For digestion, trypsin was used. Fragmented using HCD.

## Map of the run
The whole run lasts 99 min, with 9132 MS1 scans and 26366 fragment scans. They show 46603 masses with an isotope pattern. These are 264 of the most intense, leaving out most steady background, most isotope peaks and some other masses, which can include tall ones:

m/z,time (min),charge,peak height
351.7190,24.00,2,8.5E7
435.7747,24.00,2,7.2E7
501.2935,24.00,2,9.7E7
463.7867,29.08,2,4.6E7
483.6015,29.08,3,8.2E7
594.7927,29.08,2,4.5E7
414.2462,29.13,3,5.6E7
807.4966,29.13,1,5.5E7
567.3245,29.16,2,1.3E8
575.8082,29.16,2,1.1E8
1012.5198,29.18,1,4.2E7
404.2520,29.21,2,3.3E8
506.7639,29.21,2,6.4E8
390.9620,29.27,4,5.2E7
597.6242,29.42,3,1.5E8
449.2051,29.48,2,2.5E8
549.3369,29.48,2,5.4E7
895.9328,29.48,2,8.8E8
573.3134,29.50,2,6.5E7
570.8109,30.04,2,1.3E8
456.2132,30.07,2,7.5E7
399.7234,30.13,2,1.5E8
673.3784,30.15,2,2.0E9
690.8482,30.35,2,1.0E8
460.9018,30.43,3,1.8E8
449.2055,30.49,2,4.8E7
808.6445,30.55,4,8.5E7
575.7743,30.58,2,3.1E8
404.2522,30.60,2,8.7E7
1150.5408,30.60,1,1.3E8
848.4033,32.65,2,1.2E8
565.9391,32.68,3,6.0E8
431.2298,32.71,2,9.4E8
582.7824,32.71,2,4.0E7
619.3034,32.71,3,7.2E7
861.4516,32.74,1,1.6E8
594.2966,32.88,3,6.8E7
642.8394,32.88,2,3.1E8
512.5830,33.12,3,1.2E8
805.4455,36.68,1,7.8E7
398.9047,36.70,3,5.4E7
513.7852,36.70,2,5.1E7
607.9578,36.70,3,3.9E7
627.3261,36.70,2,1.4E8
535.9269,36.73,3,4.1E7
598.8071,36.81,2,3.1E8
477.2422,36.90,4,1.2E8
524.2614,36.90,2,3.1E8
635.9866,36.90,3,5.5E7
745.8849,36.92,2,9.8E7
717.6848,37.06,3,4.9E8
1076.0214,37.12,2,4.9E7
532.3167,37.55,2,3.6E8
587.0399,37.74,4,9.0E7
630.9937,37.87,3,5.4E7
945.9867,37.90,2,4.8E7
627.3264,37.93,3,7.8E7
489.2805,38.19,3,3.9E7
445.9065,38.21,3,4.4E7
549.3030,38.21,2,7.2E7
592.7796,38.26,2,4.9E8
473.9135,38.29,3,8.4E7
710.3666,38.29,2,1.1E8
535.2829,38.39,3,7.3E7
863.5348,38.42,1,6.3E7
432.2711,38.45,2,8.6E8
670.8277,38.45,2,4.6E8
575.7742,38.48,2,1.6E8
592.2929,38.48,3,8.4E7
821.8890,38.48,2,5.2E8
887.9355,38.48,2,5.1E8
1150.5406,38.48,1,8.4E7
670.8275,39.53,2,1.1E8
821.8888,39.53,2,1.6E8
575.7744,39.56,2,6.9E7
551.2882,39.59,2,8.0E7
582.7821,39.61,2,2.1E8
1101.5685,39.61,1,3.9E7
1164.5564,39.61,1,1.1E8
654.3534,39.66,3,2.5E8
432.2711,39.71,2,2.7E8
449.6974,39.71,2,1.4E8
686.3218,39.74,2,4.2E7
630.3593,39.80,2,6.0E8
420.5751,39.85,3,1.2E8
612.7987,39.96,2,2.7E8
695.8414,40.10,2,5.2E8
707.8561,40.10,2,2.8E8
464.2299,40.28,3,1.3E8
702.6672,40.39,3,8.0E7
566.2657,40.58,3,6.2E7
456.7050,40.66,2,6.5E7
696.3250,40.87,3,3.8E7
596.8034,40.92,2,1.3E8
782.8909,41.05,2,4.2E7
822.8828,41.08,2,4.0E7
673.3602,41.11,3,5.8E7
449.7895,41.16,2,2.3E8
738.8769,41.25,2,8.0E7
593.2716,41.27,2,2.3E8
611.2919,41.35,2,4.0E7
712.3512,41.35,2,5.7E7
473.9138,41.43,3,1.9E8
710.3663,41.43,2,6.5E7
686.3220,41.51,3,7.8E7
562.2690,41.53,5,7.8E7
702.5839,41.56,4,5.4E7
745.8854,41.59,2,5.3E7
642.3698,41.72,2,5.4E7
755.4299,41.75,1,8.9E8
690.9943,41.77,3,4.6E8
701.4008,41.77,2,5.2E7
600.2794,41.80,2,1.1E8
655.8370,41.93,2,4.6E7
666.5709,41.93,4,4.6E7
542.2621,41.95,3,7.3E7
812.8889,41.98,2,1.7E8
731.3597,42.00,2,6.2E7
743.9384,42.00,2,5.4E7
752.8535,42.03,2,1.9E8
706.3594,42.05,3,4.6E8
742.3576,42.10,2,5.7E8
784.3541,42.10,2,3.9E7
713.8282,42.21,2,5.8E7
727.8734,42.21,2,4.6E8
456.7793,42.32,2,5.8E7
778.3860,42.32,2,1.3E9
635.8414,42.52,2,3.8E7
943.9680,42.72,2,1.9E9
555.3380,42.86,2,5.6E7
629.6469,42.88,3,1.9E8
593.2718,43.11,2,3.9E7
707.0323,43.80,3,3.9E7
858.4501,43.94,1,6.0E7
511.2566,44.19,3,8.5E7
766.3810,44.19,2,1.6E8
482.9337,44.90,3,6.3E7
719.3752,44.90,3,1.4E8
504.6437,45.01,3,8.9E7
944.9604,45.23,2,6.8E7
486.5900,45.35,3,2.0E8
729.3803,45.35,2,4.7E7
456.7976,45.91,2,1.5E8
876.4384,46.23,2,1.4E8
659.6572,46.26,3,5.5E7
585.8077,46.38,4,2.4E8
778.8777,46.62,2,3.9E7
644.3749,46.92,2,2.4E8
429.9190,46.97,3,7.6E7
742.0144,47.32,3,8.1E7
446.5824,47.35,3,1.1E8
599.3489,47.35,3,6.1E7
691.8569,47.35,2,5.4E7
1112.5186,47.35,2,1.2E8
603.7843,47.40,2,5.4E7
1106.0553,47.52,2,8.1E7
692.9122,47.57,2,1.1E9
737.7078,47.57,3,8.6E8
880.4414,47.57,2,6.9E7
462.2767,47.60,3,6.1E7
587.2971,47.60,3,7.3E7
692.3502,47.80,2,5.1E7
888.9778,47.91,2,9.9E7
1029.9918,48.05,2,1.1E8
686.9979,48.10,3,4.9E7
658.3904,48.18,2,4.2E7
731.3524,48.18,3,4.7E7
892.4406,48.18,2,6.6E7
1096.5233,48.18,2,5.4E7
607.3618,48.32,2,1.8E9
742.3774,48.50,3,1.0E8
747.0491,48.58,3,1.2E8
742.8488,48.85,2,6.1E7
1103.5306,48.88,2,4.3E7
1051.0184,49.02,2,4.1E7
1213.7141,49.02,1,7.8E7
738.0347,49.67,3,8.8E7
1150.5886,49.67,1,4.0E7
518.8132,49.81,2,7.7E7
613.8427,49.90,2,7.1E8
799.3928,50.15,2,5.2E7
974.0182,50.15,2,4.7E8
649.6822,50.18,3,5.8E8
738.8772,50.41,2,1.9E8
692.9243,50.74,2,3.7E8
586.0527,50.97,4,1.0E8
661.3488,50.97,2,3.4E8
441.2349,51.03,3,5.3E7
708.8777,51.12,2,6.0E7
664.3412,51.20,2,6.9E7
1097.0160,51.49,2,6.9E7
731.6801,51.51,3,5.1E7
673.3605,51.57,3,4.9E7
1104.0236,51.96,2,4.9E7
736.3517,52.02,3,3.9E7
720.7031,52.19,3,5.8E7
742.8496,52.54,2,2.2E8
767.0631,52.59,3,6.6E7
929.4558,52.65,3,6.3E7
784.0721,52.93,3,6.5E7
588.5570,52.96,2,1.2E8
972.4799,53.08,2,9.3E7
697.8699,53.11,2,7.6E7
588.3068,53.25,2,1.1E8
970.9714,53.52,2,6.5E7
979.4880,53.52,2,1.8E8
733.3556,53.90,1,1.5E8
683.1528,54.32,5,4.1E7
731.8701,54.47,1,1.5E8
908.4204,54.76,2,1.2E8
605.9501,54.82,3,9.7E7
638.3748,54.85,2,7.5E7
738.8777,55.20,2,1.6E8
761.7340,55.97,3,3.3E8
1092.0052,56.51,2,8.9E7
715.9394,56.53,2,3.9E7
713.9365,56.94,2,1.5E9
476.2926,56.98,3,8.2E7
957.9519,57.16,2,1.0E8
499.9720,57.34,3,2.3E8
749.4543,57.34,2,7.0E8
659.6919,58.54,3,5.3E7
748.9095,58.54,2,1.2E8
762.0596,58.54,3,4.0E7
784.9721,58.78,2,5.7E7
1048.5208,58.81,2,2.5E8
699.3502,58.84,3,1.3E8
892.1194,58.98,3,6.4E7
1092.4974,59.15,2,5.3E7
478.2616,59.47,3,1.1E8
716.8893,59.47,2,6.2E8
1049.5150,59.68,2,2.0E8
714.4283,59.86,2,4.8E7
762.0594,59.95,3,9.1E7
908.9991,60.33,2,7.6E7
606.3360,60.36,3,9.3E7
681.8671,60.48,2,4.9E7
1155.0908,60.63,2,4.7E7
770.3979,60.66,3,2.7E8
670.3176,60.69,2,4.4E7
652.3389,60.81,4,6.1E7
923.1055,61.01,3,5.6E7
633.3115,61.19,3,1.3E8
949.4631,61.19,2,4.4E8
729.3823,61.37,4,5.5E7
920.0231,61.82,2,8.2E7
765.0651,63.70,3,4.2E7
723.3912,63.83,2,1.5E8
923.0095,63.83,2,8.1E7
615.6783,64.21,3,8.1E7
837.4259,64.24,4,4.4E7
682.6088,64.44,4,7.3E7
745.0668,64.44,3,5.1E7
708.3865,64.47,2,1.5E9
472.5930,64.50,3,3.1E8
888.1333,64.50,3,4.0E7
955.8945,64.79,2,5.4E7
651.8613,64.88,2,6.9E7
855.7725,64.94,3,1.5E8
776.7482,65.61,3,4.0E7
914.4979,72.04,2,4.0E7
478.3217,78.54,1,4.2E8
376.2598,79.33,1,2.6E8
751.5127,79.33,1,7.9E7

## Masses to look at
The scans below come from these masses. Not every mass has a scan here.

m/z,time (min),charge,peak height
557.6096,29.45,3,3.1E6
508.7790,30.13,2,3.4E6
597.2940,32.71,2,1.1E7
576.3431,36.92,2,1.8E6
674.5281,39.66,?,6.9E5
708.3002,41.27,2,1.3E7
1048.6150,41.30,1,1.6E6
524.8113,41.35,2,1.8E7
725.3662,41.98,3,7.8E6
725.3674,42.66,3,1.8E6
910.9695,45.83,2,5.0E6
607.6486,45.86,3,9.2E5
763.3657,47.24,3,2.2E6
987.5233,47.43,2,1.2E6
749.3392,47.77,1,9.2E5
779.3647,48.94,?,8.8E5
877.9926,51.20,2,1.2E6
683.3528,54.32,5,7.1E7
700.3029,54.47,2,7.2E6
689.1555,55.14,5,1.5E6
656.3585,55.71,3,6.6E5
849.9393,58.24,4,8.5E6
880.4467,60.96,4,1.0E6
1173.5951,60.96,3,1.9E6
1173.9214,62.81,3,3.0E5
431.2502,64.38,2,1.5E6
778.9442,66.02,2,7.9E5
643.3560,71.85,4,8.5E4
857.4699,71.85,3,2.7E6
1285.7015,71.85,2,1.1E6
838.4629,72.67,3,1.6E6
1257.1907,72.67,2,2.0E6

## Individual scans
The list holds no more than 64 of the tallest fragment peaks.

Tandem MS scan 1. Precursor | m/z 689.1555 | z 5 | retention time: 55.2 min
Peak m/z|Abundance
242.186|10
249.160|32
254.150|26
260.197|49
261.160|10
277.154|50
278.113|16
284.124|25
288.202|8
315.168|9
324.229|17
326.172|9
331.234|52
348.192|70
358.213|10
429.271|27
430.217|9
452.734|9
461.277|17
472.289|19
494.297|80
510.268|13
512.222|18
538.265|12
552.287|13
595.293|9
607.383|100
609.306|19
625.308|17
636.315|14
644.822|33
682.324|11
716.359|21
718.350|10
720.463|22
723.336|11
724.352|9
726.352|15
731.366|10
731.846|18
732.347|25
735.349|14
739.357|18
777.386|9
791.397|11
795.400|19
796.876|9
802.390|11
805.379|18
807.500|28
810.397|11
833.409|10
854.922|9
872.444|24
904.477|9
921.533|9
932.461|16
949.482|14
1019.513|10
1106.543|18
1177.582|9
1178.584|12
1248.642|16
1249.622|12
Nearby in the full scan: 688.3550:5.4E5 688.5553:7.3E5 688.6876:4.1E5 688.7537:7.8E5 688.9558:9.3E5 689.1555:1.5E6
Peak labels: none made
Sequences that fit: no reliable match

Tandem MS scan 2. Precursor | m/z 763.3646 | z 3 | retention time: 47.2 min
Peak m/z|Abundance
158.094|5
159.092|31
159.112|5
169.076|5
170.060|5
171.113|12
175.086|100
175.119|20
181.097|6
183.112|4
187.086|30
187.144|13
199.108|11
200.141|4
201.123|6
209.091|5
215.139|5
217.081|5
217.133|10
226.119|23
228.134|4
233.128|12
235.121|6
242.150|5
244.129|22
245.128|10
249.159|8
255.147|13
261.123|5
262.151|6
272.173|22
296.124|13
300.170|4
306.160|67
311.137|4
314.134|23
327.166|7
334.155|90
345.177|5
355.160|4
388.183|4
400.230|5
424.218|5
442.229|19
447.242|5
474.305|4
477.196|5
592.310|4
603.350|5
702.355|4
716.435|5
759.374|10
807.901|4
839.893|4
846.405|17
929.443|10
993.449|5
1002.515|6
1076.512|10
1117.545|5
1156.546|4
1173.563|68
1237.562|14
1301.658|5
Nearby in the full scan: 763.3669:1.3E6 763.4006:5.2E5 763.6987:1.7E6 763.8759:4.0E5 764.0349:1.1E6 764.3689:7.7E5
Peak labels: y1 (175.119); y2 (272.173); y3 (400.230); y6 (702.355); y7 (759.374); y8 (846.405); y9 (993.449); y11 (1237.562); y15^2+ (839.893); b2 (334.155); b3 (447.242); y1-NH3 (158.094); y2-NH3 (255.147); y9-CH4SO (929.443); y10-CH4SO (1076.512); y11-CH4SO (1173.563); y12-CH4SO (1301.658); y15-CH4SO^2+ (807.901); a2 (306.160); internal PTD-H2O (296.124); internal PTD (314.134); internal TQP (327.166); internal TDK (345.177); internal PTDK (442.229); internal YPTD (477.196); imm. W (159.092)
Sequences that fit:
1) FWIYPTDKPFM(ox)SGSNTQPR (98%)

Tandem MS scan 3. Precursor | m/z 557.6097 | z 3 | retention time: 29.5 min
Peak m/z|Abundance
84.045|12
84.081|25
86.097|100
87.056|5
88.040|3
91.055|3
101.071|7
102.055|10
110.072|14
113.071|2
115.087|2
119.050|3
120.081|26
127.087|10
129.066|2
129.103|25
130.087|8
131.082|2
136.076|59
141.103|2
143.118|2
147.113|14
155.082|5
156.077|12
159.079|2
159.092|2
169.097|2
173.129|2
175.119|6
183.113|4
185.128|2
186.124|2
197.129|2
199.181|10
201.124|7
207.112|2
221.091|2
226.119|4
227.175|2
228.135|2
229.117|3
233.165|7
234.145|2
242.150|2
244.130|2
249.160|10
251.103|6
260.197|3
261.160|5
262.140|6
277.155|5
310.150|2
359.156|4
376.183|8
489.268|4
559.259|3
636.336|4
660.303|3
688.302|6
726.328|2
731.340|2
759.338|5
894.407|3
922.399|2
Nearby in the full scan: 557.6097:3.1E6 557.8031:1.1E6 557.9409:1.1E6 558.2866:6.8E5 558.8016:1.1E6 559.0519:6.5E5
Peak labels: y1 (147.113); y2 (262.140); y3 (376.183); y4 (489.268); y5 (636.336); b5 (559.259); b6 (688.302); b7 (759.338); b8 (922.399); y1-H2O (129.103); y1-NH3 (130.087); y2-H2O (244.130); y3-NH3 (359.156); a6 (660.303); a7 (731.340); a8 (894.407); internal IN (228.135); internal LF-CO (233.165); internal YL-CO (249.160); internal LF (261.160); internal YL (277.155); imm. E-H2O (84.045); imm. K-NH3 (84.081); imm. L/I (86.097); imm. N (87.056); imm. D (88.040); imm. E (102.055); imm. F (120.081); imm. Y (136.076)
Sequences that fit:
1) SSRNNEAYLFINDK (99%)

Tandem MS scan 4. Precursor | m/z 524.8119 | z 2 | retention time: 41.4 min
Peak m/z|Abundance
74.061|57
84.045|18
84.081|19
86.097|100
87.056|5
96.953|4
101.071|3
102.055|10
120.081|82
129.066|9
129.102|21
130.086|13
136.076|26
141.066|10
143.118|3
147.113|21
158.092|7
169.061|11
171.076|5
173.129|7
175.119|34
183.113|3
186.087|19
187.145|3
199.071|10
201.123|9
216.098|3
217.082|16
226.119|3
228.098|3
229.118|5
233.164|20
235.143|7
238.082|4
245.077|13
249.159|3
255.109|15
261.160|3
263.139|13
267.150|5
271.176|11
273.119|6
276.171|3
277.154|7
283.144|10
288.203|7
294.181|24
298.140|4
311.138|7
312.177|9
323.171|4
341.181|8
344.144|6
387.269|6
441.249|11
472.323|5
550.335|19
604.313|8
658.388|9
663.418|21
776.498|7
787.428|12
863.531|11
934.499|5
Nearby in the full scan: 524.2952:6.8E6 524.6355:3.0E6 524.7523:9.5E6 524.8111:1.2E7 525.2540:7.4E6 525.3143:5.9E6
Peak labels: y1 (175.119); y2 (288.203); y3 (387.269); y4 (550.335); y5 (663.418); y6 (776.498); y7 (863.531); b2 (186.087); b3 (273.119); y2-NH3 (271.176); b2-NH3 (169.061); b3-H2O (255.109); a2 (158.092); imm. L/I (86.097); imm. N (87.056); imm. Y (136.076)
Sequences that fit:
1) ANSLLYVIR (99%)

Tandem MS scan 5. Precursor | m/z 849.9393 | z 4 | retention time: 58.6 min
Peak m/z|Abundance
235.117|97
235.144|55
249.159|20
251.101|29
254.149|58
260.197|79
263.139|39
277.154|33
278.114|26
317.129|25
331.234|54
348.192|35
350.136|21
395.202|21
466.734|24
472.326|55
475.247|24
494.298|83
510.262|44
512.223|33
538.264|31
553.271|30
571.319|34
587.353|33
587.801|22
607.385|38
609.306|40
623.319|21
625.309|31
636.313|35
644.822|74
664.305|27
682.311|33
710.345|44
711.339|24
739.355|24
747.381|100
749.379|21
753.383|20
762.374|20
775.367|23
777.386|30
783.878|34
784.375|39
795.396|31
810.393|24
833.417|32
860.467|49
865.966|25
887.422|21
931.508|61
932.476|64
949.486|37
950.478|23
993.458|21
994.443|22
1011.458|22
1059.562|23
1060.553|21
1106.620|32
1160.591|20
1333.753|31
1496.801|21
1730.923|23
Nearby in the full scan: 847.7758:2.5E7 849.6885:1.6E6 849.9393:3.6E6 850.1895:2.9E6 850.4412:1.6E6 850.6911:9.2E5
Peak labels: none made
Sequences that fit: none found

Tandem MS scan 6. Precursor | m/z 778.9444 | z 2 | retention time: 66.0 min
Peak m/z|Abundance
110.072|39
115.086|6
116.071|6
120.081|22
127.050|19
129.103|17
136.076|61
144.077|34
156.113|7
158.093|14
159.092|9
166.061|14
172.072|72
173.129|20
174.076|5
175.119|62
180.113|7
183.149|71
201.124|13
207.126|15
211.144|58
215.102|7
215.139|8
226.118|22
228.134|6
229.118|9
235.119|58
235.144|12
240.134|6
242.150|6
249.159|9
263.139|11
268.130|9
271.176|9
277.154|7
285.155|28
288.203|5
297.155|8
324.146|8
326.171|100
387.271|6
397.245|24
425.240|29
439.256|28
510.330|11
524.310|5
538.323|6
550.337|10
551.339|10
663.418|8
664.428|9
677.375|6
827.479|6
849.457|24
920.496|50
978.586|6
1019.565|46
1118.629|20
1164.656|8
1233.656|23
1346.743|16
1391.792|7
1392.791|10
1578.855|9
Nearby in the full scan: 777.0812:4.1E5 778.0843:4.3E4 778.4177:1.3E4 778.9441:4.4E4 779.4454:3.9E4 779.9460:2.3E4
Peak labels: y1 (175.119); y5 (677.375); y7 (849.457); y8 (920.496); y9 (1019.565); y10 (1118.629); y11 (1233.656); y12 (1346.743); b2 (211.144); b4 (439.256); b5 (538.323); y1-NH3 (158.093); a2 (183.149); a5 (510.330); internal VAA (242.150); internal PLD (326.171); internal PLDV (425.240); internal PLDVV (524.310); imm. F (120.081)
Sequences that fit:
1) LPLDVVAATFNLQR (98%)

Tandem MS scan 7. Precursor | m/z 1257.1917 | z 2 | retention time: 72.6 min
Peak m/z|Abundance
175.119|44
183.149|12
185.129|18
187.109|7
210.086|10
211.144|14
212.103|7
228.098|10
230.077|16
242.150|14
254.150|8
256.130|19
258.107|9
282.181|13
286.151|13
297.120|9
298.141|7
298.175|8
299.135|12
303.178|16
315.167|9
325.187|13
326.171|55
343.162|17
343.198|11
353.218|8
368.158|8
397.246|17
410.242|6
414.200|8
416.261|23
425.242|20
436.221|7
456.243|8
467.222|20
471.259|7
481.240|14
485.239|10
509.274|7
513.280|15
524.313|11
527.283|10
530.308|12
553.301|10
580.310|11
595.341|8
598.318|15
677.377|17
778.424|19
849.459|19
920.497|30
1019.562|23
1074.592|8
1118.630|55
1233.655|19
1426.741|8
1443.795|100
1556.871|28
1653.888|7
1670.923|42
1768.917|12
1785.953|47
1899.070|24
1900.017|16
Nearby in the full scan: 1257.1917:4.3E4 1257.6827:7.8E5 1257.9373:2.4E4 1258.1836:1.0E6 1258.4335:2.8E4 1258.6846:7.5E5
Against scan 6, this peptide measures about 956.49 Da heavier. The peaks in common include that scan's y1, y5, y7, y8, y9, y10 and y11.
Peak labels: y1 (175.119); y2 (303.178); y3 (416.261); y4 (530.308); y5 (677.377); y6 (778.424); y7 (849.459); y8 (920.497); y9 (1019.562); y10 (1118.630); y11 (1233.655); y13 (1443.795); y14 (1556.871); y15 (1670.923); b2 (185.129); b3 (242.150); b4 (343.198); y2-NH3 (286.151); y4-NH3 (513.280); y15-NH3 (1653.888); b4-H2O (325.187); b7-H2O (598.318); internal LP-CO (183.149); internal SV (187.109); internal LP (211.144); internal PLD (326.171); internal PLDV (425.242); internal PLDVVA (595.341)
Sequences that fit:
1) LAGTSSVINNLPLDVVAATFNLQR (99%)

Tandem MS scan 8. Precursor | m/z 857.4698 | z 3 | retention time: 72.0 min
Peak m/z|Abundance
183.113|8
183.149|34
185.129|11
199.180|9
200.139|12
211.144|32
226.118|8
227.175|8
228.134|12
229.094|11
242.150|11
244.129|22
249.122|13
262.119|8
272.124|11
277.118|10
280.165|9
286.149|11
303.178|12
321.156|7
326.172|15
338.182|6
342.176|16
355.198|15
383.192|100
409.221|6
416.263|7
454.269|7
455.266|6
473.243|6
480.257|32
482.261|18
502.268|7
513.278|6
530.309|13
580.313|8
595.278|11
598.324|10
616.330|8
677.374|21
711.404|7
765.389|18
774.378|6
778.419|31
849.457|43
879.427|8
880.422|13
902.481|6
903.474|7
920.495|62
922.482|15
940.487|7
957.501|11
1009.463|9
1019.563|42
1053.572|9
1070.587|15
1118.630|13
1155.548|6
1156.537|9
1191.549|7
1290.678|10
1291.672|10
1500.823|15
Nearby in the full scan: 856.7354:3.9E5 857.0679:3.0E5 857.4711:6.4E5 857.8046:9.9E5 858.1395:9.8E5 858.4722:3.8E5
Compared with scan 7, this peptide measures about 57.02 Da heavier. Recurring here: scan 7's y3, y4, y5, y6, y7, y8, y9 and y10. Shifted by that mass: that scan's y11 to 1290.678, y13 to 1500.823.
Peak labels: y2 (303.178); y3 (416.263); y4 (530.309); y5 (677.374); y6 (778.419); y7 (849.457); y8 (920.495); y9 (1019.563); y10 (1118.630); y11 (1290.678); y13 (1500.823); b2 (185.129); b3 (242.150); b7 (616.330); b10 (957.501); b11 (1070.587); y2-NH3 (286.149); y4-NH3 (513.278); y8-H2O (902.481); y8-NH3 (903.474); b7-H2O (598.324); b8-H2O (711.404); internal LP-CO (183.149); internal IN-CO (200.139); internal LP (211.144); internal AAT-H2O (226.118); internal IN (228.134); internal NN (229.094); internal AAT (244.129); internal TF (249.122); internal FN (262.119); internal D(cam)V (272.124); internal INN (342.176); internal PLD(cam) (383.192); internal PLD(cam)V (482.261); y11 M+1 (1291.672)
Sequences that fit:
1) LAGTSSVINNLPLD(cam)VVAATFNLQR (90%)

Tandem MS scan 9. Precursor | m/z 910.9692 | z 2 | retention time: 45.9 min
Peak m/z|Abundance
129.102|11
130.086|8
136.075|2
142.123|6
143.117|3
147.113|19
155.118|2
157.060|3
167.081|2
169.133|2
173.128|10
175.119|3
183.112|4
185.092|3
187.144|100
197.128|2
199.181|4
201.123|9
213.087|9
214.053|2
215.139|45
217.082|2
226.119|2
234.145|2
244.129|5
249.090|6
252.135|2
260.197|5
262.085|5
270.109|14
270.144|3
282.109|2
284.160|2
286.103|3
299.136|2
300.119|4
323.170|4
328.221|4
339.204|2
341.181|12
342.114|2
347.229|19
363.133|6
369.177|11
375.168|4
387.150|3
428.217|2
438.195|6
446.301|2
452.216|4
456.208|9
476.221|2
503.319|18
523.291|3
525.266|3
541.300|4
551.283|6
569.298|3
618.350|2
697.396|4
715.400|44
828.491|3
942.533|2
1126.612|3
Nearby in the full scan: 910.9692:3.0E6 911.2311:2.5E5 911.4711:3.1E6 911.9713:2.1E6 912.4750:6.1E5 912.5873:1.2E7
Peak labels: y1 (147.113); y2 (260.197); y3 (347.229); y4 (446.301); y5 (503.319); y6 (618.350); y7 (715.400); y8 (828.491); y9 (942.533); b2 (215.139); b3 (328.221); y1-H2O (129.102); y1-NH3 (130.086); y7-H2O (697.396); y11-CH4SO (1126.612); b2-H2O (197.128); a2 (187.144); internal LS-CO (173.128); internal LS-H2O (183.112); internal PD-CO (185.092); internal LS (201.123); internal PD (213.087); internal SE (217.082); internal GVS-H2O (226.119); internal GVS (244.129); internal TM(ox) (249.090); internal M(ox)N (262.085); internal PDG (270.109); internal TM(ox)N (363.133); internal PDGV (369.177); internal M(ox)NI (375.168); internal PDGVS (456.208)
Sequences that fit:
1) TILSSETM(ox)NIPDGVSIK (99%)

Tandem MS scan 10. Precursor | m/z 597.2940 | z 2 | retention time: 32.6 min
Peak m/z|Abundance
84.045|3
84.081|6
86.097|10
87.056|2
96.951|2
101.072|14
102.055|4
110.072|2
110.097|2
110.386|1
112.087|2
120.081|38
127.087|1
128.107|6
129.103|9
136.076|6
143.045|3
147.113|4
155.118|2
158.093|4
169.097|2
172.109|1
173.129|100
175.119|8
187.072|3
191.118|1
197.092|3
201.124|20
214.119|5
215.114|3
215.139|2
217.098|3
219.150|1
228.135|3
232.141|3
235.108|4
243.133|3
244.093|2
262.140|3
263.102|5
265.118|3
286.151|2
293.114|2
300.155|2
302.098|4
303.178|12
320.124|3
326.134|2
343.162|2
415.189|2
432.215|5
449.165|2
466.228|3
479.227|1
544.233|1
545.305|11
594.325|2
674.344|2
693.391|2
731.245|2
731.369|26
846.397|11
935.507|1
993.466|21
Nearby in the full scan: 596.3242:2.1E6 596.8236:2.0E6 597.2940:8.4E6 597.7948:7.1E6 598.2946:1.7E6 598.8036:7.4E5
Peak labels: y1 (175.119); y2 (232.141); y3 (303.178); y5 (545.305); y6 (674.344); y7 (731.369); y8 (846.397); y9 (993.466); b2 (201.124); y1-NH3 (158.093); y2-NH3 (215.114); y3-NH3 (286.151); a2 (173.129); internal GE (187.072); internal EL-CO (215.139); internal FD-CO (235.108); internal EL (243.133); internal FD (263.102); internal GEL (300.155); internal DGE (302.098); internal FDG (320.124); internal FDGE (449.165); imm. E-H2O (84.045); imm. L/I (86.097); imm. E (102.055); imm. R-NH3 (112.087); imm. F (120.081)
Sequences that fit:
1) TVFDGELEAGR (99%)

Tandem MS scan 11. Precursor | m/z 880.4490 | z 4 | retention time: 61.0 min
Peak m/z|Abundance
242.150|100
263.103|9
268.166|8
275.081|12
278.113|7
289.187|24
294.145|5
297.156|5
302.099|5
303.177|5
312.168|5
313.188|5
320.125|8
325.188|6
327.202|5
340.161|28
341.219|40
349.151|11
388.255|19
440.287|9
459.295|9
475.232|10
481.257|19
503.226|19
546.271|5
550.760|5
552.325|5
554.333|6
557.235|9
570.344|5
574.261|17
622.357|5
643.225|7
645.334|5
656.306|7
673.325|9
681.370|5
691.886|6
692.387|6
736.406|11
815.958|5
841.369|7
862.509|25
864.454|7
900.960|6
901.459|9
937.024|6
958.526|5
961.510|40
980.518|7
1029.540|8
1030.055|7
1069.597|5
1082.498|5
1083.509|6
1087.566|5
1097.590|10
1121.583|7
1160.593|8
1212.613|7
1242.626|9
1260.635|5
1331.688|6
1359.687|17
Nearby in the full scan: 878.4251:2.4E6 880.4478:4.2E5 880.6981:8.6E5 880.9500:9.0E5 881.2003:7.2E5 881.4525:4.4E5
Peak labels: y3 (289.187); y4 (388.255); y5 (459.295); y6 (622.357); y7 (736.406); y8 (864.454); y9 (961.510); y9^2+ (481.257); y20^2+ (1029.540); y22^2+ (1160.593); y24^2+ (1260.635); b2 (242.150); b3 (341.219); b4 (440.287); b5 (554.333); b10-H2O (1082.498); b10-NH3 (1083.509); internal FD (263.103); internal NC(cam) (275.081); internal NY (278.113); internal DGE (302.099); internal VVN (313.188); internal FDG (320.125); internal VPQ (325.188); internal QVV (327.202); internal PQN (340.161); internal NYA (349.151); internal PQNY (503.226); internal PQNYA (574.261); internal PQNYAV (673.325)
Sequences that fit:
1) LQVVNC(cam)NGNTVFDGELEAGRALTVPQNYAVAAK (90%)

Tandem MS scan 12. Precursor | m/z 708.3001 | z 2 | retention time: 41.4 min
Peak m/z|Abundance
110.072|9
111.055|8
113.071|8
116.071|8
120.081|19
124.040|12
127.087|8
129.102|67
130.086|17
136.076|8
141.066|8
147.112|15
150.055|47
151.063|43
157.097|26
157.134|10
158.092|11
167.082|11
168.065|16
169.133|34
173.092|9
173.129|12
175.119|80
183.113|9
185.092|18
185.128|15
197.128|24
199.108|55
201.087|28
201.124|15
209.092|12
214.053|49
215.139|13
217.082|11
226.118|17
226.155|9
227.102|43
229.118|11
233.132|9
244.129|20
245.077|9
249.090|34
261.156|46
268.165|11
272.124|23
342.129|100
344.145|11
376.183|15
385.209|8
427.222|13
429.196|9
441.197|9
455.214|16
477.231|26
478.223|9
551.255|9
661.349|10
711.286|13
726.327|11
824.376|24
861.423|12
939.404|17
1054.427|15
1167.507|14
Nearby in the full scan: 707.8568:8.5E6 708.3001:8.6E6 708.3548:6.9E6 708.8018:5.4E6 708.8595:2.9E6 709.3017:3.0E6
Peak labels: y1 (175.119); y4 (551.255); y5 (711.286); y6 (824.376); y7 (939.404); y8 (1054.427); y9 (1167.507); b2 (249.090); y1-NH3 (158.092); b2-CH4SO (185.092); imm. F (120.081)
Sequences that fit:
1) TM(ox)LDDLC(cam)NFDR (99%)
Probably co-isolated: VPEDLAEAITDNK (2+, m/z 707.86): y1 (147.112); b2 (197.128); y2 (261.156); y3 (376.183); b4 (441.197); y4 (477.231); y6 (661.349)

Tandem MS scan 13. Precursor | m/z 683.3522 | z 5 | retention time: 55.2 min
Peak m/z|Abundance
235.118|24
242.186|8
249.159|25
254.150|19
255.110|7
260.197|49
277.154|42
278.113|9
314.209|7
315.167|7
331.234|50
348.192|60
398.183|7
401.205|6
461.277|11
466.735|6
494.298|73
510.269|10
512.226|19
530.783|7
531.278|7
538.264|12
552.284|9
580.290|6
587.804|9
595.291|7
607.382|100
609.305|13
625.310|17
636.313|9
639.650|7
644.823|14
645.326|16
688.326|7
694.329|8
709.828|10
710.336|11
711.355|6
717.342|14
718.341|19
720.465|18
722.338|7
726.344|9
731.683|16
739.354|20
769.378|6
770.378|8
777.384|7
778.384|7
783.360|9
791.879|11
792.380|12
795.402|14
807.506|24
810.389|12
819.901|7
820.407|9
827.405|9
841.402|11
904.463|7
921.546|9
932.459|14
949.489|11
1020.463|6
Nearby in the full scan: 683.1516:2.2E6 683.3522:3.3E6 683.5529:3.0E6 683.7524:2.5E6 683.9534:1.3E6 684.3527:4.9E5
Peak labels: none made
Sequences that fit: unassigned

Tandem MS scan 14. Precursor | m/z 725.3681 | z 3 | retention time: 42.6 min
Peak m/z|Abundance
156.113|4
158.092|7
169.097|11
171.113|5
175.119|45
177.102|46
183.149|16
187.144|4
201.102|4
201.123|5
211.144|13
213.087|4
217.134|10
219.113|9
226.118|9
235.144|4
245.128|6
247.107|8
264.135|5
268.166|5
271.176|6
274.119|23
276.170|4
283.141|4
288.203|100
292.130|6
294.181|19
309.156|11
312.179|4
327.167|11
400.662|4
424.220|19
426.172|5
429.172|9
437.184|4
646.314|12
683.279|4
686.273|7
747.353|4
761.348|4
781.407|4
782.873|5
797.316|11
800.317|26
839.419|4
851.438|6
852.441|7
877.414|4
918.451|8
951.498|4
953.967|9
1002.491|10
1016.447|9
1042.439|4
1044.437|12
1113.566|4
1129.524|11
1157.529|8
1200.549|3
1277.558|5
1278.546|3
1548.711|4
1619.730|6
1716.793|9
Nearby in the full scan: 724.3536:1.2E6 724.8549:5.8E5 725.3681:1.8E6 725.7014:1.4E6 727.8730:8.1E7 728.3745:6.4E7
Peak labels: y1 (175.119); y2 (288.203); y5 (646.314); y6 (761.348); y12^2+ (747.353); y13^2+ (782.873); y14^2+ (839.419); y16^2+ (918.451); y17^2+ (953.967); y18^2+ (1002.491); b1 (171.113); b2 (268.166); y1-NH3 (158.092); y2-NH3 (271.176); internal PAG (226.118); internal PAGT (327.167)
Sequences that fit:
1) (cam)-LPAGTIAYLANRDDNEDLR (90%)

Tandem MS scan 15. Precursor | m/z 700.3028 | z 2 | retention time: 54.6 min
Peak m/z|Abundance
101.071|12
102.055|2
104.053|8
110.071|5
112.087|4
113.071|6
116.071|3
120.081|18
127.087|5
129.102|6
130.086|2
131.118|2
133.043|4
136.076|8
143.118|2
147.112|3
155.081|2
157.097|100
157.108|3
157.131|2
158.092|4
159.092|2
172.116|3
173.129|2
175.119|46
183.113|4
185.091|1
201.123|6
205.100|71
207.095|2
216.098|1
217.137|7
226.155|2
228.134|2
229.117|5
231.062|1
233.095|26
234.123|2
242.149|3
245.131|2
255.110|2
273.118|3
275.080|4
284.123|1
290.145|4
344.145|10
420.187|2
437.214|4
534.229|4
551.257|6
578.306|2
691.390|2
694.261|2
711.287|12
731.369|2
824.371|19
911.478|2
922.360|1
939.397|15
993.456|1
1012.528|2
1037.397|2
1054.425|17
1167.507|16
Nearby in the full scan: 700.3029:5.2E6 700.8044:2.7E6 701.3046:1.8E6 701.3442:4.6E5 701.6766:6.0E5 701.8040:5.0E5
Relative to scan 12, this peptide measures about 15.99 Da lighter. Recurring here: that scan's y1, y4, y5, y6, y7, y8 and y9. Shifted by that mass: that scan's b2 to 233.095.
Peak labels: y1 (175.119); y2 (290.145); y3 (437.214); y4 (551.257); y5 (711.287); y6 (824.371); y7 (939.397); y8 (1054.425); y9 (1167.507); b2 (233.095); y1-H2O (157.108); y1-NH3 (158.092); y2-NH3 (273.118); y3-NH3 (420.187); y4-NH3 (534.229); y5-NH3 (694.261); y8-NH3 (1037.397); a2 (205.100); internal LD-CO (201.123); internal ML-CO (217.137); internal LD (229.117); internal DD (231.062); internal ML (245.131); internal C(cam)N (275.080); internal LDD (344.145); imm. M (104.053); imm. R-NH3 (112.087); imm. F (120.081); imm. C(cam) (133.043)
Sequences that fit:
1) TMLDDLC(cam)NFDR (99%)

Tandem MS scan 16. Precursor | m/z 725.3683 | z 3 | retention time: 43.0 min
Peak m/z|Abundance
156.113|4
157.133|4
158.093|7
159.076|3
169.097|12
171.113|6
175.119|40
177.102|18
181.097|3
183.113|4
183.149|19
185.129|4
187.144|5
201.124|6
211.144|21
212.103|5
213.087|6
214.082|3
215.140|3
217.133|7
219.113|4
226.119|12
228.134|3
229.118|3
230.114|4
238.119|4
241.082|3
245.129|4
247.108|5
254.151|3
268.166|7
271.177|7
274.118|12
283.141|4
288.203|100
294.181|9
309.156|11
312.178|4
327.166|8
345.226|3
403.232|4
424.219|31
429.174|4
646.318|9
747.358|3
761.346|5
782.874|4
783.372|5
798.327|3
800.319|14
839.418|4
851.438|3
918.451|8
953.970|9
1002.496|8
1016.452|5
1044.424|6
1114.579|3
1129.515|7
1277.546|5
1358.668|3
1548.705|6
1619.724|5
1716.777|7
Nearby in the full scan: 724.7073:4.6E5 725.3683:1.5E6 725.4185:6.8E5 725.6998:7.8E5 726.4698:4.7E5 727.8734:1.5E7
The same precursor as scan 14 and at about the same time. Shared peaks include that scan's y5, y6, y12^2+, y13^2+, y14^2+, y16^2+, y17^2+ and y18^2+.
Peak labels: y1 (175.119); y2 (288.203); y3 (403.232); y5 (646.318); y6 (761.346); y12^2+ (747.358); y13^2+ (782.874); y14^2+ (839.418); y16^2+ (918.451); y17^2+ (953.970); y18^2+ (1002.496); b1 (171.113); b2 (268.166); y1-NH3 (158.093); y2-NH3 (271.177); internal IA-CO (157.133); internal GT (159.076); internal PA (169.097); internal IA (185.129); internal TI-CO (187.144); internal DL-CO (201.124); internal AGT-H2O (212.103); internal TI (215.140); internal PAG (226.119); internal DL (229.118); internal AGT (230.114); internal PAGT (327.166); y13^2+ M+1 (783.372)
Sequences that fit:
1) (cam)-LPAGTIAYLANRDDNEDLR (90%)

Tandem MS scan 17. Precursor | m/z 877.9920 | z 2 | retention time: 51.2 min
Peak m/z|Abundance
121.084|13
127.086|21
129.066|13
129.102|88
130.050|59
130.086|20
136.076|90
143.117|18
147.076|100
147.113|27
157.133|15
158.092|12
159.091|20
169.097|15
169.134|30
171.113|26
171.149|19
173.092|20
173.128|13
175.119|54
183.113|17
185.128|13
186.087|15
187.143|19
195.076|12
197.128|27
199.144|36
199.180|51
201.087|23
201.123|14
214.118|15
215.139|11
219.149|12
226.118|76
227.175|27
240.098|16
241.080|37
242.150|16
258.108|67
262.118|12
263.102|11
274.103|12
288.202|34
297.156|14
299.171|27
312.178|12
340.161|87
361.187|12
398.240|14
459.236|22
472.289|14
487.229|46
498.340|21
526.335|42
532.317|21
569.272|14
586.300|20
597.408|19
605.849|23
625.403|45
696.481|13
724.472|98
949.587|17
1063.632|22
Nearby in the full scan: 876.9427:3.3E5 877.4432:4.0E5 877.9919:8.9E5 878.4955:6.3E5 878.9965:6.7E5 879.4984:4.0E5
Peak labels: y1 (147.076); b5 (526.335); b6 (625.403); b7 (724.472); b9 (949.587); b10 (1063.632); b10^2+ (532.317); b11^2+ (605.849); y1-H2O (129.066); y1-NH3 (130.050); y2-H2O (258.108); b2-NH3 (169.097); b3-NH3 (297.156); a5 (498.340); a6 (597.408); a7 (696.481); internal GQL (299.171); internal PQN (340.161); internal NFV (361.187); internal GQLV (398.240); internal PQNF (487.229); internal PQNFV (586.300)
Sequences that fit:
1) KGQLVVVPQNFVVAEQ (90%)

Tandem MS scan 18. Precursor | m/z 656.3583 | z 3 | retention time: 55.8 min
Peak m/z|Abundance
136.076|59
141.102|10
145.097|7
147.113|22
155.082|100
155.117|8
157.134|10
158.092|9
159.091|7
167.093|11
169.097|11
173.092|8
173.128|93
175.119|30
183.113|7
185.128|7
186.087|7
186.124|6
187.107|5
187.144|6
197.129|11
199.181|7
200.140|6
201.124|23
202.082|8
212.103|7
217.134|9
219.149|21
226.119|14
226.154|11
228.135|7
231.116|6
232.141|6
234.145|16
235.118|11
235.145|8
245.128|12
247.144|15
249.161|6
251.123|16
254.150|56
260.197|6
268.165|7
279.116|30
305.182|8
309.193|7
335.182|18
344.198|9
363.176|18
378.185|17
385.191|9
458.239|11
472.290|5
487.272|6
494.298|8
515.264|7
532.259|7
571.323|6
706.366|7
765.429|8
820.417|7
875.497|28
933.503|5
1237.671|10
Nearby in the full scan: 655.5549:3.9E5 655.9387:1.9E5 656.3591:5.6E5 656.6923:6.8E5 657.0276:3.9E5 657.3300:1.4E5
Peak labels: y1 (147.113); y2 (234.145); y3 (305.182); y8 (875.497); y12 (1237.671); b2 (155.082); b3 (254.150); b4 (385.191); b5 (532.259); y4-NH3^2+ (201.124); a3 (226.154); internal PAG (226.119); internal VPA (268.165); internal PFV (344.198); internal PAGH (363.176); internal VMF (378.185); internal PFVN (458.239); internal PFVNI (571.323)
Sequences that fit:
1) PGVMFVVPAGHPFVNIASK (99%)

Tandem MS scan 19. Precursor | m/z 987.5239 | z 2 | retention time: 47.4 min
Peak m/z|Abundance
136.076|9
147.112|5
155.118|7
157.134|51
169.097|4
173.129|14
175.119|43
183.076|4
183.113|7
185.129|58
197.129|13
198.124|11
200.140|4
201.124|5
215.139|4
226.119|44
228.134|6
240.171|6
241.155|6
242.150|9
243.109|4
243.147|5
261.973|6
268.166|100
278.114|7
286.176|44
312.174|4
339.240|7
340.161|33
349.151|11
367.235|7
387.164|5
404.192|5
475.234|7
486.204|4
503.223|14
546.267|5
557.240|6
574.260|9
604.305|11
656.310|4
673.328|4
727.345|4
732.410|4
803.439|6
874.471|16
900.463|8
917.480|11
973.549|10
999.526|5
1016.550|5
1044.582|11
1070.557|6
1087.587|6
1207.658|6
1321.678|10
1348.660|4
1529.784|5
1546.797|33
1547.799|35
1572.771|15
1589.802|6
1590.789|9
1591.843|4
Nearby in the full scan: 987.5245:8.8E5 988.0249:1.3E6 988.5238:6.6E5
Peak labels: none made
Sequences that fit: unidentified

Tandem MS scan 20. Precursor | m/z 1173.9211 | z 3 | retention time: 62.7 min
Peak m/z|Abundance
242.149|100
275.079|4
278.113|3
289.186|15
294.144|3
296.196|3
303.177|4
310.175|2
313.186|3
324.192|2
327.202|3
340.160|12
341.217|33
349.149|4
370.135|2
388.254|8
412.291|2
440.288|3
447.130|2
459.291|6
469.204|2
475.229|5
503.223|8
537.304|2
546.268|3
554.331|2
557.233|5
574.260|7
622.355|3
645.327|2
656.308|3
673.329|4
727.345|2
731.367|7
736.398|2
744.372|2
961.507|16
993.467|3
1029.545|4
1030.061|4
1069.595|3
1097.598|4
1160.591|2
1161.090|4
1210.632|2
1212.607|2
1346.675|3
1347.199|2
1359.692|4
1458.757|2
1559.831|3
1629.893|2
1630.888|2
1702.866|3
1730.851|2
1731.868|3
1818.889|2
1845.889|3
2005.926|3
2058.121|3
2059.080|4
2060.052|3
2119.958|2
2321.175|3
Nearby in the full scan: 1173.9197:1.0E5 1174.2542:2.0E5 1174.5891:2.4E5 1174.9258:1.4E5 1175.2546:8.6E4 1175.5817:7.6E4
Peak labels: y3 (289.186); y4 (388.254); y5 (459.291); y6 (622.355); y7 (736.398); y9 (961.507); y16 (1629.893); y20^2+ (1029.545); y22^2+ (1160.591); y26^2+ (1346.675); b2 (242.149); b3 (341.217); b4 (440.288); b5 (554.331); b3-NH3 (324.192); b5-NH3 (537.304); a4 (412.291); internal NC(cam) (275.079); internal NY (278.113); internal VVN (313.186); internal QVV (327.202); internal PQN (340.160); internal NYA (349.149); internal C(cam)NGN(deam) (447.130); internal PQNY (503.223); internal PQNYA (574.260); internal PQNYAV (673.329); y22^2+ M+1 (1161.090); y16 M+1 (1630.888)
Sequences that fit:
1) LQVVNC(cam)NGN(deam)TVFDGELEAGRALTVPQNYAVAAK (5%)
2) LQVVNC(cam)NGNTVFDGELEAGR(cit)ALTVPQNYAVAAK (5%)
3) LQVVNC(cam)NGNTVFDGELEAGRALTVPQ(deam)NYAVAAK (5%)
4) LQVVNC(cam)N(deam)GNTVFDGELEAGRALTVPQNYAVAAK (5%)
5) none of these (80%)
Positional isomers that this scan does not fully resolve.

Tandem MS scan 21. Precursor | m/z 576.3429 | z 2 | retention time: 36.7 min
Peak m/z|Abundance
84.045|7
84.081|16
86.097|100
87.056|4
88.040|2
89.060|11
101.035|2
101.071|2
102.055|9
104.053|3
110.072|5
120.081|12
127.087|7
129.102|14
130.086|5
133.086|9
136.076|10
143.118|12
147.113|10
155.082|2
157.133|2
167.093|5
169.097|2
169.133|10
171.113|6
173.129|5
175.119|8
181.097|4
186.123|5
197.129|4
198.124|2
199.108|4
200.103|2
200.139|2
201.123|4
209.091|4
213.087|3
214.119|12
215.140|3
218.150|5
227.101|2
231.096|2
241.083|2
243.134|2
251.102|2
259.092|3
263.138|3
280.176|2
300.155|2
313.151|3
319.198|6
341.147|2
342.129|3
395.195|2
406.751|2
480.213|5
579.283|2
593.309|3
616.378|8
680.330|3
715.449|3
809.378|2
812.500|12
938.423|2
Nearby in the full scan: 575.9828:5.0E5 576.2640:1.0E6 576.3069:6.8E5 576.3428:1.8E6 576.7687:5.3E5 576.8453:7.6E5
Peak labels: y1 (175.119); y5 (616.378); y6 (715.449); y7 (812.500); y7^2+ (406.751); b2 (227.101); b2-H2O (209.091); a1 (102.055); a2 (199.108); imm. E-H2O (84.045); imm. L/I (86.097); imm. Q (101.071)
Sequences that fit:
1) EPIPVTQLVR (99%)

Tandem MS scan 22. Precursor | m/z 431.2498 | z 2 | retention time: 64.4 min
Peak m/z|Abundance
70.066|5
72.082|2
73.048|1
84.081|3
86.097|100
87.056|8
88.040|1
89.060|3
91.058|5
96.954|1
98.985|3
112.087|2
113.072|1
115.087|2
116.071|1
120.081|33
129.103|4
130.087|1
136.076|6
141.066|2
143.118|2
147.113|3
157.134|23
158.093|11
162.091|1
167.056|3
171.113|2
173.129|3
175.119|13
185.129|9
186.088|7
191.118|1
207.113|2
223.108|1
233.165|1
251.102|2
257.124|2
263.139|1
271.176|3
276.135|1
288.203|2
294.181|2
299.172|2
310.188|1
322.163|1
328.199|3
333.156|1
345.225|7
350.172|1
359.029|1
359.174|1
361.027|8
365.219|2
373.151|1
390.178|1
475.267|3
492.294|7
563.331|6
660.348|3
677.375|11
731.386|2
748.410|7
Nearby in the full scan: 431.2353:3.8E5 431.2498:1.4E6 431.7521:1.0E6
Peak labels: y1 (175.119); y2 (288.203); y3 (345.225); y4 (492.294); y5 (563.331); y6 (677.375); y7 (748.410); b2 (185.129); b3 (299.172); y1-NH3 (158.093); y3-NH3 (328.199); y4-NH3 (475.267); y6-NH3 (660.348); y7-NH3 (731.386); a2 (157.134); a3 (271.176); internal GL-CO (143.118); internal GL (171.113); internal AN (186.088); internal ANA (257.124); internal AFG (276.135); internal NAF (333.156); internal NAFG (390.178); imm. L/I (86.097); imm. N (87.056); imm. R-NH3 (112.087); imm. F (120.081)
Sequences that fit:
1) LANAFGLR (99%)

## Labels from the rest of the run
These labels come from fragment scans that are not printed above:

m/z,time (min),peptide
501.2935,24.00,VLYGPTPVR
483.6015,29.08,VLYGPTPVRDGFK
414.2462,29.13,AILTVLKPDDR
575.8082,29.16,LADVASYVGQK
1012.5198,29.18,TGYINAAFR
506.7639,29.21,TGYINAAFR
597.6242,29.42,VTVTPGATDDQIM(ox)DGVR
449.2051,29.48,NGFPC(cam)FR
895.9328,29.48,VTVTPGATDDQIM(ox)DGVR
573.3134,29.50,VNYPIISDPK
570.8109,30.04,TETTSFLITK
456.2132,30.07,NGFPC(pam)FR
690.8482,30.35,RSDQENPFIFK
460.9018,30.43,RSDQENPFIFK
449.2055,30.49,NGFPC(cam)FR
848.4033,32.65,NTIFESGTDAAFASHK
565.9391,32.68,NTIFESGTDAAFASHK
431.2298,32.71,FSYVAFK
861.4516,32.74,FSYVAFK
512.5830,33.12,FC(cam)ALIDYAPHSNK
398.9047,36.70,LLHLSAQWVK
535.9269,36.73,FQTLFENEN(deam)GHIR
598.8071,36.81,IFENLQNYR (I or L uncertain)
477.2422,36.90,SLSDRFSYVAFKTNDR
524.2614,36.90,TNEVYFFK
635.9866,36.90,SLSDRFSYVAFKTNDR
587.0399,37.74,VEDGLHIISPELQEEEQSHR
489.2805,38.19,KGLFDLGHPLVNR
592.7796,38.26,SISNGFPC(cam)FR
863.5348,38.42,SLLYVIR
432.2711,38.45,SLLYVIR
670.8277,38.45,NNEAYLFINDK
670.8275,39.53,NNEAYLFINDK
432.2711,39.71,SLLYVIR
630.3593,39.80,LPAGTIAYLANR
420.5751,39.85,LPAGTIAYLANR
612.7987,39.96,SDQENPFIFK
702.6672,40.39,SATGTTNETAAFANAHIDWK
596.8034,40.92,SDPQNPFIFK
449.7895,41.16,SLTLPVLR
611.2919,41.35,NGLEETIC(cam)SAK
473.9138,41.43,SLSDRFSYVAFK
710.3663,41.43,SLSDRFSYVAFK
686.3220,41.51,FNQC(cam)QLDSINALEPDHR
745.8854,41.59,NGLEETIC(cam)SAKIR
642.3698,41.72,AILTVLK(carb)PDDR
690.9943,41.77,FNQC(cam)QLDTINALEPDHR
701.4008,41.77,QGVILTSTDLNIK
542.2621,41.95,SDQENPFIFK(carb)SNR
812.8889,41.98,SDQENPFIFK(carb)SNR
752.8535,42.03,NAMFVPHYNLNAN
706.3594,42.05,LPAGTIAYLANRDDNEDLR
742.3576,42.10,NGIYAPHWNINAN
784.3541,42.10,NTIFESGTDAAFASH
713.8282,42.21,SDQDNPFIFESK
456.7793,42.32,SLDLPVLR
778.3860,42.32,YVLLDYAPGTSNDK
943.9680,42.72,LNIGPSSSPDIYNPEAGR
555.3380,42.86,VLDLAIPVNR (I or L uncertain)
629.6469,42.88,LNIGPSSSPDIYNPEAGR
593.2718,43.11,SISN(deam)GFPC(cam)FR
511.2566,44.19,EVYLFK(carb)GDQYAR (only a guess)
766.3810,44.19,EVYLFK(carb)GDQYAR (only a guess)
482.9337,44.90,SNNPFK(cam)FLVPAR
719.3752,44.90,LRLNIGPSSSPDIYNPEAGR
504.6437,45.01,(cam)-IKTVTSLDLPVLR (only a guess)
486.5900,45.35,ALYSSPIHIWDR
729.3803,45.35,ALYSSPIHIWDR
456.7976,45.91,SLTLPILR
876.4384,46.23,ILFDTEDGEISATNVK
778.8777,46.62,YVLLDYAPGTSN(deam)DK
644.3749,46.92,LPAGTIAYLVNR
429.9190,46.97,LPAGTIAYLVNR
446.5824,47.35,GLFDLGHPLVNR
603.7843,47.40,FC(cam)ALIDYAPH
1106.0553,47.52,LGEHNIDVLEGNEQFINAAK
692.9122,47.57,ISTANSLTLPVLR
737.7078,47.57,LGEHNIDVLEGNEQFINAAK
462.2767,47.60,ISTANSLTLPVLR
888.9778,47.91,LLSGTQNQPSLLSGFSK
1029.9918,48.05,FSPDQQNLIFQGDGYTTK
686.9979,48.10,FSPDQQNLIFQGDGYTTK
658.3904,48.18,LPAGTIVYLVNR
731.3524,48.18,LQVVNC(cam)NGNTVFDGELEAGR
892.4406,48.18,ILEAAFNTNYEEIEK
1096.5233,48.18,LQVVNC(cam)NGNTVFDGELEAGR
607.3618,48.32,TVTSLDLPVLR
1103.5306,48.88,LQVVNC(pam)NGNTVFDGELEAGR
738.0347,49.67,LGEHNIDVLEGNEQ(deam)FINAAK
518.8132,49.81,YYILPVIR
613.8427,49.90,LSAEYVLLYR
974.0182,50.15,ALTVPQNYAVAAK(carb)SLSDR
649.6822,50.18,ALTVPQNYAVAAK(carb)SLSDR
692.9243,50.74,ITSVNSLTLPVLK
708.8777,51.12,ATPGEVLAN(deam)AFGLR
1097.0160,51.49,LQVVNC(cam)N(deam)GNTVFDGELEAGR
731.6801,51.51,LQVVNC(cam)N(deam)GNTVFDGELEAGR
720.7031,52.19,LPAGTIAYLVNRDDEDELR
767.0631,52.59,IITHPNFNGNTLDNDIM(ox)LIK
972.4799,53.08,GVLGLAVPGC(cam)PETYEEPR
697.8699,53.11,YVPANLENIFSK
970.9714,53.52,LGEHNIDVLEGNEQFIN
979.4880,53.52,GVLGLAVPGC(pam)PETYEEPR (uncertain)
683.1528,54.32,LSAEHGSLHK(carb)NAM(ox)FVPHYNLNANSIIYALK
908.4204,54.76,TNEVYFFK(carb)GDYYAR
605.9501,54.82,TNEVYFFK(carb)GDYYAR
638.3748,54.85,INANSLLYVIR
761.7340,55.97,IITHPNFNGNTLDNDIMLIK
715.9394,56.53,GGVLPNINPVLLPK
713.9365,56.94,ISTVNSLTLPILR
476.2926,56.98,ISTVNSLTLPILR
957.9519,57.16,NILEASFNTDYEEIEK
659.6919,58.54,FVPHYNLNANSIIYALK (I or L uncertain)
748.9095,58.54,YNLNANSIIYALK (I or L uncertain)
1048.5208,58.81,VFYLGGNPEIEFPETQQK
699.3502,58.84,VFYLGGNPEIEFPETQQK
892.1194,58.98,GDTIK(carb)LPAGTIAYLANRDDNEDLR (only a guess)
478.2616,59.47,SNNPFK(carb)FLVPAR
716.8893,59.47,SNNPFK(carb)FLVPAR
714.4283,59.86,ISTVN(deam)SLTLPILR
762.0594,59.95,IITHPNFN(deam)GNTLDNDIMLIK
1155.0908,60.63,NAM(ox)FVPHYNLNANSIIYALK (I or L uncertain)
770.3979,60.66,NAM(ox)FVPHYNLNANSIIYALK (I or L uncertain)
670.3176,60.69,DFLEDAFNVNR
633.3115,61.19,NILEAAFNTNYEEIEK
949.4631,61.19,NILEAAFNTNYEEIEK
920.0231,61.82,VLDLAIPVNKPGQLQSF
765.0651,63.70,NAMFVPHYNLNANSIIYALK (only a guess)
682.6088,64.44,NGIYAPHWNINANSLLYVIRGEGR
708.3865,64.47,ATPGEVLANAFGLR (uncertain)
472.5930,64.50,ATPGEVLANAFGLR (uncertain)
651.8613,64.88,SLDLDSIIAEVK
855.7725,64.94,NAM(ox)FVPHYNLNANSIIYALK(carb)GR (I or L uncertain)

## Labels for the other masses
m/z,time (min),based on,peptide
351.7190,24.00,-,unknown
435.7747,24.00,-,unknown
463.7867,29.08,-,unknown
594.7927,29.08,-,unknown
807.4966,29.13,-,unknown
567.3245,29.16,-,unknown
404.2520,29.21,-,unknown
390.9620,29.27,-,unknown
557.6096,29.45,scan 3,SSRNNEAYLFINDK
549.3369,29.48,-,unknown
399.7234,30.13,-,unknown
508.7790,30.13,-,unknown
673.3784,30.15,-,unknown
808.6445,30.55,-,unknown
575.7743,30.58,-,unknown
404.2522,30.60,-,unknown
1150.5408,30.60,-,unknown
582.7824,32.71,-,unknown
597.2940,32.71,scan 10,TVFDGELEAGR
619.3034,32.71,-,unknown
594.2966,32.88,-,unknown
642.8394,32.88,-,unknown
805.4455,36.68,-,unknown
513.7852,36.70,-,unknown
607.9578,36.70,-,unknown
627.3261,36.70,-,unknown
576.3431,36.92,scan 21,EPIPVTQLVR
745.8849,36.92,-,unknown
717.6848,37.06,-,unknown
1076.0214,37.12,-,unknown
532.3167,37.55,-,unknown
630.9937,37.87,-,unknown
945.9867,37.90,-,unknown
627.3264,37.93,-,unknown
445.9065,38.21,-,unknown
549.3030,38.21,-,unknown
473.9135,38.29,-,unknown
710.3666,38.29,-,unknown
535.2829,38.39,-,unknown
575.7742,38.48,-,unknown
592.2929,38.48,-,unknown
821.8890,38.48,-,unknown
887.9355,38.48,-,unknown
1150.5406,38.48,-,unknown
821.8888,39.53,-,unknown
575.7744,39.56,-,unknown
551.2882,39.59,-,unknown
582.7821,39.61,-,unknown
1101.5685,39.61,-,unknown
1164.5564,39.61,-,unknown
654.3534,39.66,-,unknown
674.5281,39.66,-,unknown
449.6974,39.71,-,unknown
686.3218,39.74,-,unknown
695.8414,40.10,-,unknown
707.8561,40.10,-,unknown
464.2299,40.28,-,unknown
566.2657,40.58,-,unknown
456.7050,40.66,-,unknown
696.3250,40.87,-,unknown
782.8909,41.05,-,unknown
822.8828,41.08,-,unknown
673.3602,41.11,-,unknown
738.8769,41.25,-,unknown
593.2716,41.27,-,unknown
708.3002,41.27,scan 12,TM(ox)LDDLC(cam)NFDR
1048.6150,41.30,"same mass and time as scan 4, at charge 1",ANSLLYVIR
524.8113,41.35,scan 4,ANSLLYVIR
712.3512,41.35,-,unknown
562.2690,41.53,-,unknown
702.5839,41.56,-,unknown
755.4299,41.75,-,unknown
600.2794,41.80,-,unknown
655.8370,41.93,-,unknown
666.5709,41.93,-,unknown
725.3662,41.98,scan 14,(cam)-LPAGTIAYLANRDDNEDLR
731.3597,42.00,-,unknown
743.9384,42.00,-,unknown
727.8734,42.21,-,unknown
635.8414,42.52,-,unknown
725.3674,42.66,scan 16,(cam)-LPAGTIAYLANRDDNEDLR
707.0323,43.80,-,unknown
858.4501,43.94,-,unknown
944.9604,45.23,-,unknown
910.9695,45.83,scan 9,TILSSETM(ox)NIPDGVSIK
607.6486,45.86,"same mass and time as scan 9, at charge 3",TILSSETM(ox)NIPDGVSIK
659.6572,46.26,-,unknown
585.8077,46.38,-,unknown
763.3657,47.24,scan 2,FWIYPTDKPFM(ox)SGSNTQPR
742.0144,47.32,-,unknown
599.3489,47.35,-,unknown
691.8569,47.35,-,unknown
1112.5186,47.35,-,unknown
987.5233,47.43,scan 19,unknown
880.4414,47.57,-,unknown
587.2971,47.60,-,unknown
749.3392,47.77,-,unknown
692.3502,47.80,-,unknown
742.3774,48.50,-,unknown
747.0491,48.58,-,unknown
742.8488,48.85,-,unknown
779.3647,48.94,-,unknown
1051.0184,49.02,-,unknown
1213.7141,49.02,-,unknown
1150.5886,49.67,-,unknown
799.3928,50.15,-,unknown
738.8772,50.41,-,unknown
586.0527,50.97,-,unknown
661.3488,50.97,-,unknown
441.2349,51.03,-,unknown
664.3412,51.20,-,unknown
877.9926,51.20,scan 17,KGQLVVVPQNFVVAEQ
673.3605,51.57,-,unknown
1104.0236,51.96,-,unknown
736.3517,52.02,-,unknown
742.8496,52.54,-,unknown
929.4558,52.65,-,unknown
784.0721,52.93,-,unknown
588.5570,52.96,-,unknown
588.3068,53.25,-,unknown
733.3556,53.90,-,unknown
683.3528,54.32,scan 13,unknown
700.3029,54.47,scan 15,TMLDDLC(cam)NFDR
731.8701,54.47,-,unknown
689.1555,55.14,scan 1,unknown
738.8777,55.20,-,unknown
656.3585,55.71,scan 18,PGVMFVVPAGHPFVNIASK
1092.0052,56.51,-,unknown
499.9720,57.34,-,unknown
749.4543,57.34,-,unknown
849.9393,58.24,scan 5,unknown
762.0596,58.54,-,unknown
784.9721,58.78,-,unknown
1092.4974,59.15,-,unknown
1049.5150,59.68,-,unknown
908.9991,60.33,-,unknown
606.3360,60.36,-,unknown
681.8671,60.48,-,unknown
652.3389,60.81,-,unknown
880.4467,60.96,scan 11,LQVVNC(cam)NGNTVFDGELEAGRALTVPQNYAVAAK
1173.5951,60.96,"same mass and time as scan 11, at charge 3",LQVVNC(cam)NGNTVFDGELEAGRALTVPQNYAVAAK
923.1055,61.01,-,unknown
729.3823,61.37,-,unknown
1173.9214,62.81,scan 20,LQVVNC(cam)NGN(deam)TVFDGELEAGRALTVPQNYAVAAK (only a guess)
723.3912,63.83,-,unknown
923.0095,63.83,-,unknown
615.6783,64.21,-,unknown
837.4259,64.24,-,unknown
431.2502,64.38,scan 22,LANAFGLR
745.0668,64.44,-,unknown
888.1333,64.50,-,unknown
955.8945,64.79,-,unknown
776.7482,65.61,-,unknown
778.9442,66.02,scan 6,LPLDVVAATFNLQR
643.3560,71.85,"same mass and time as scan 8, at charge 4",LAGTSSVINNLPLD(cam)VVAATFNLQR
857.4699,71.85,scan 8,LAGTSSVINNLPLD(cam)VVAATFNLQR
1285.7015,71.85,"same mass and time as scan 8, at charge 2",LAGTSSVINNLPLD(cam)VVAATFNLQR
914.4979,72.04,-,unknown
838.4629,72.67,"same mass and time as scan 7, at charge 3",LAGTSSVINNLPLDVVAATFNLQR
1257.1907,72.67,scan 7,LAGTSSVINNLPLDVVAATFNLQR
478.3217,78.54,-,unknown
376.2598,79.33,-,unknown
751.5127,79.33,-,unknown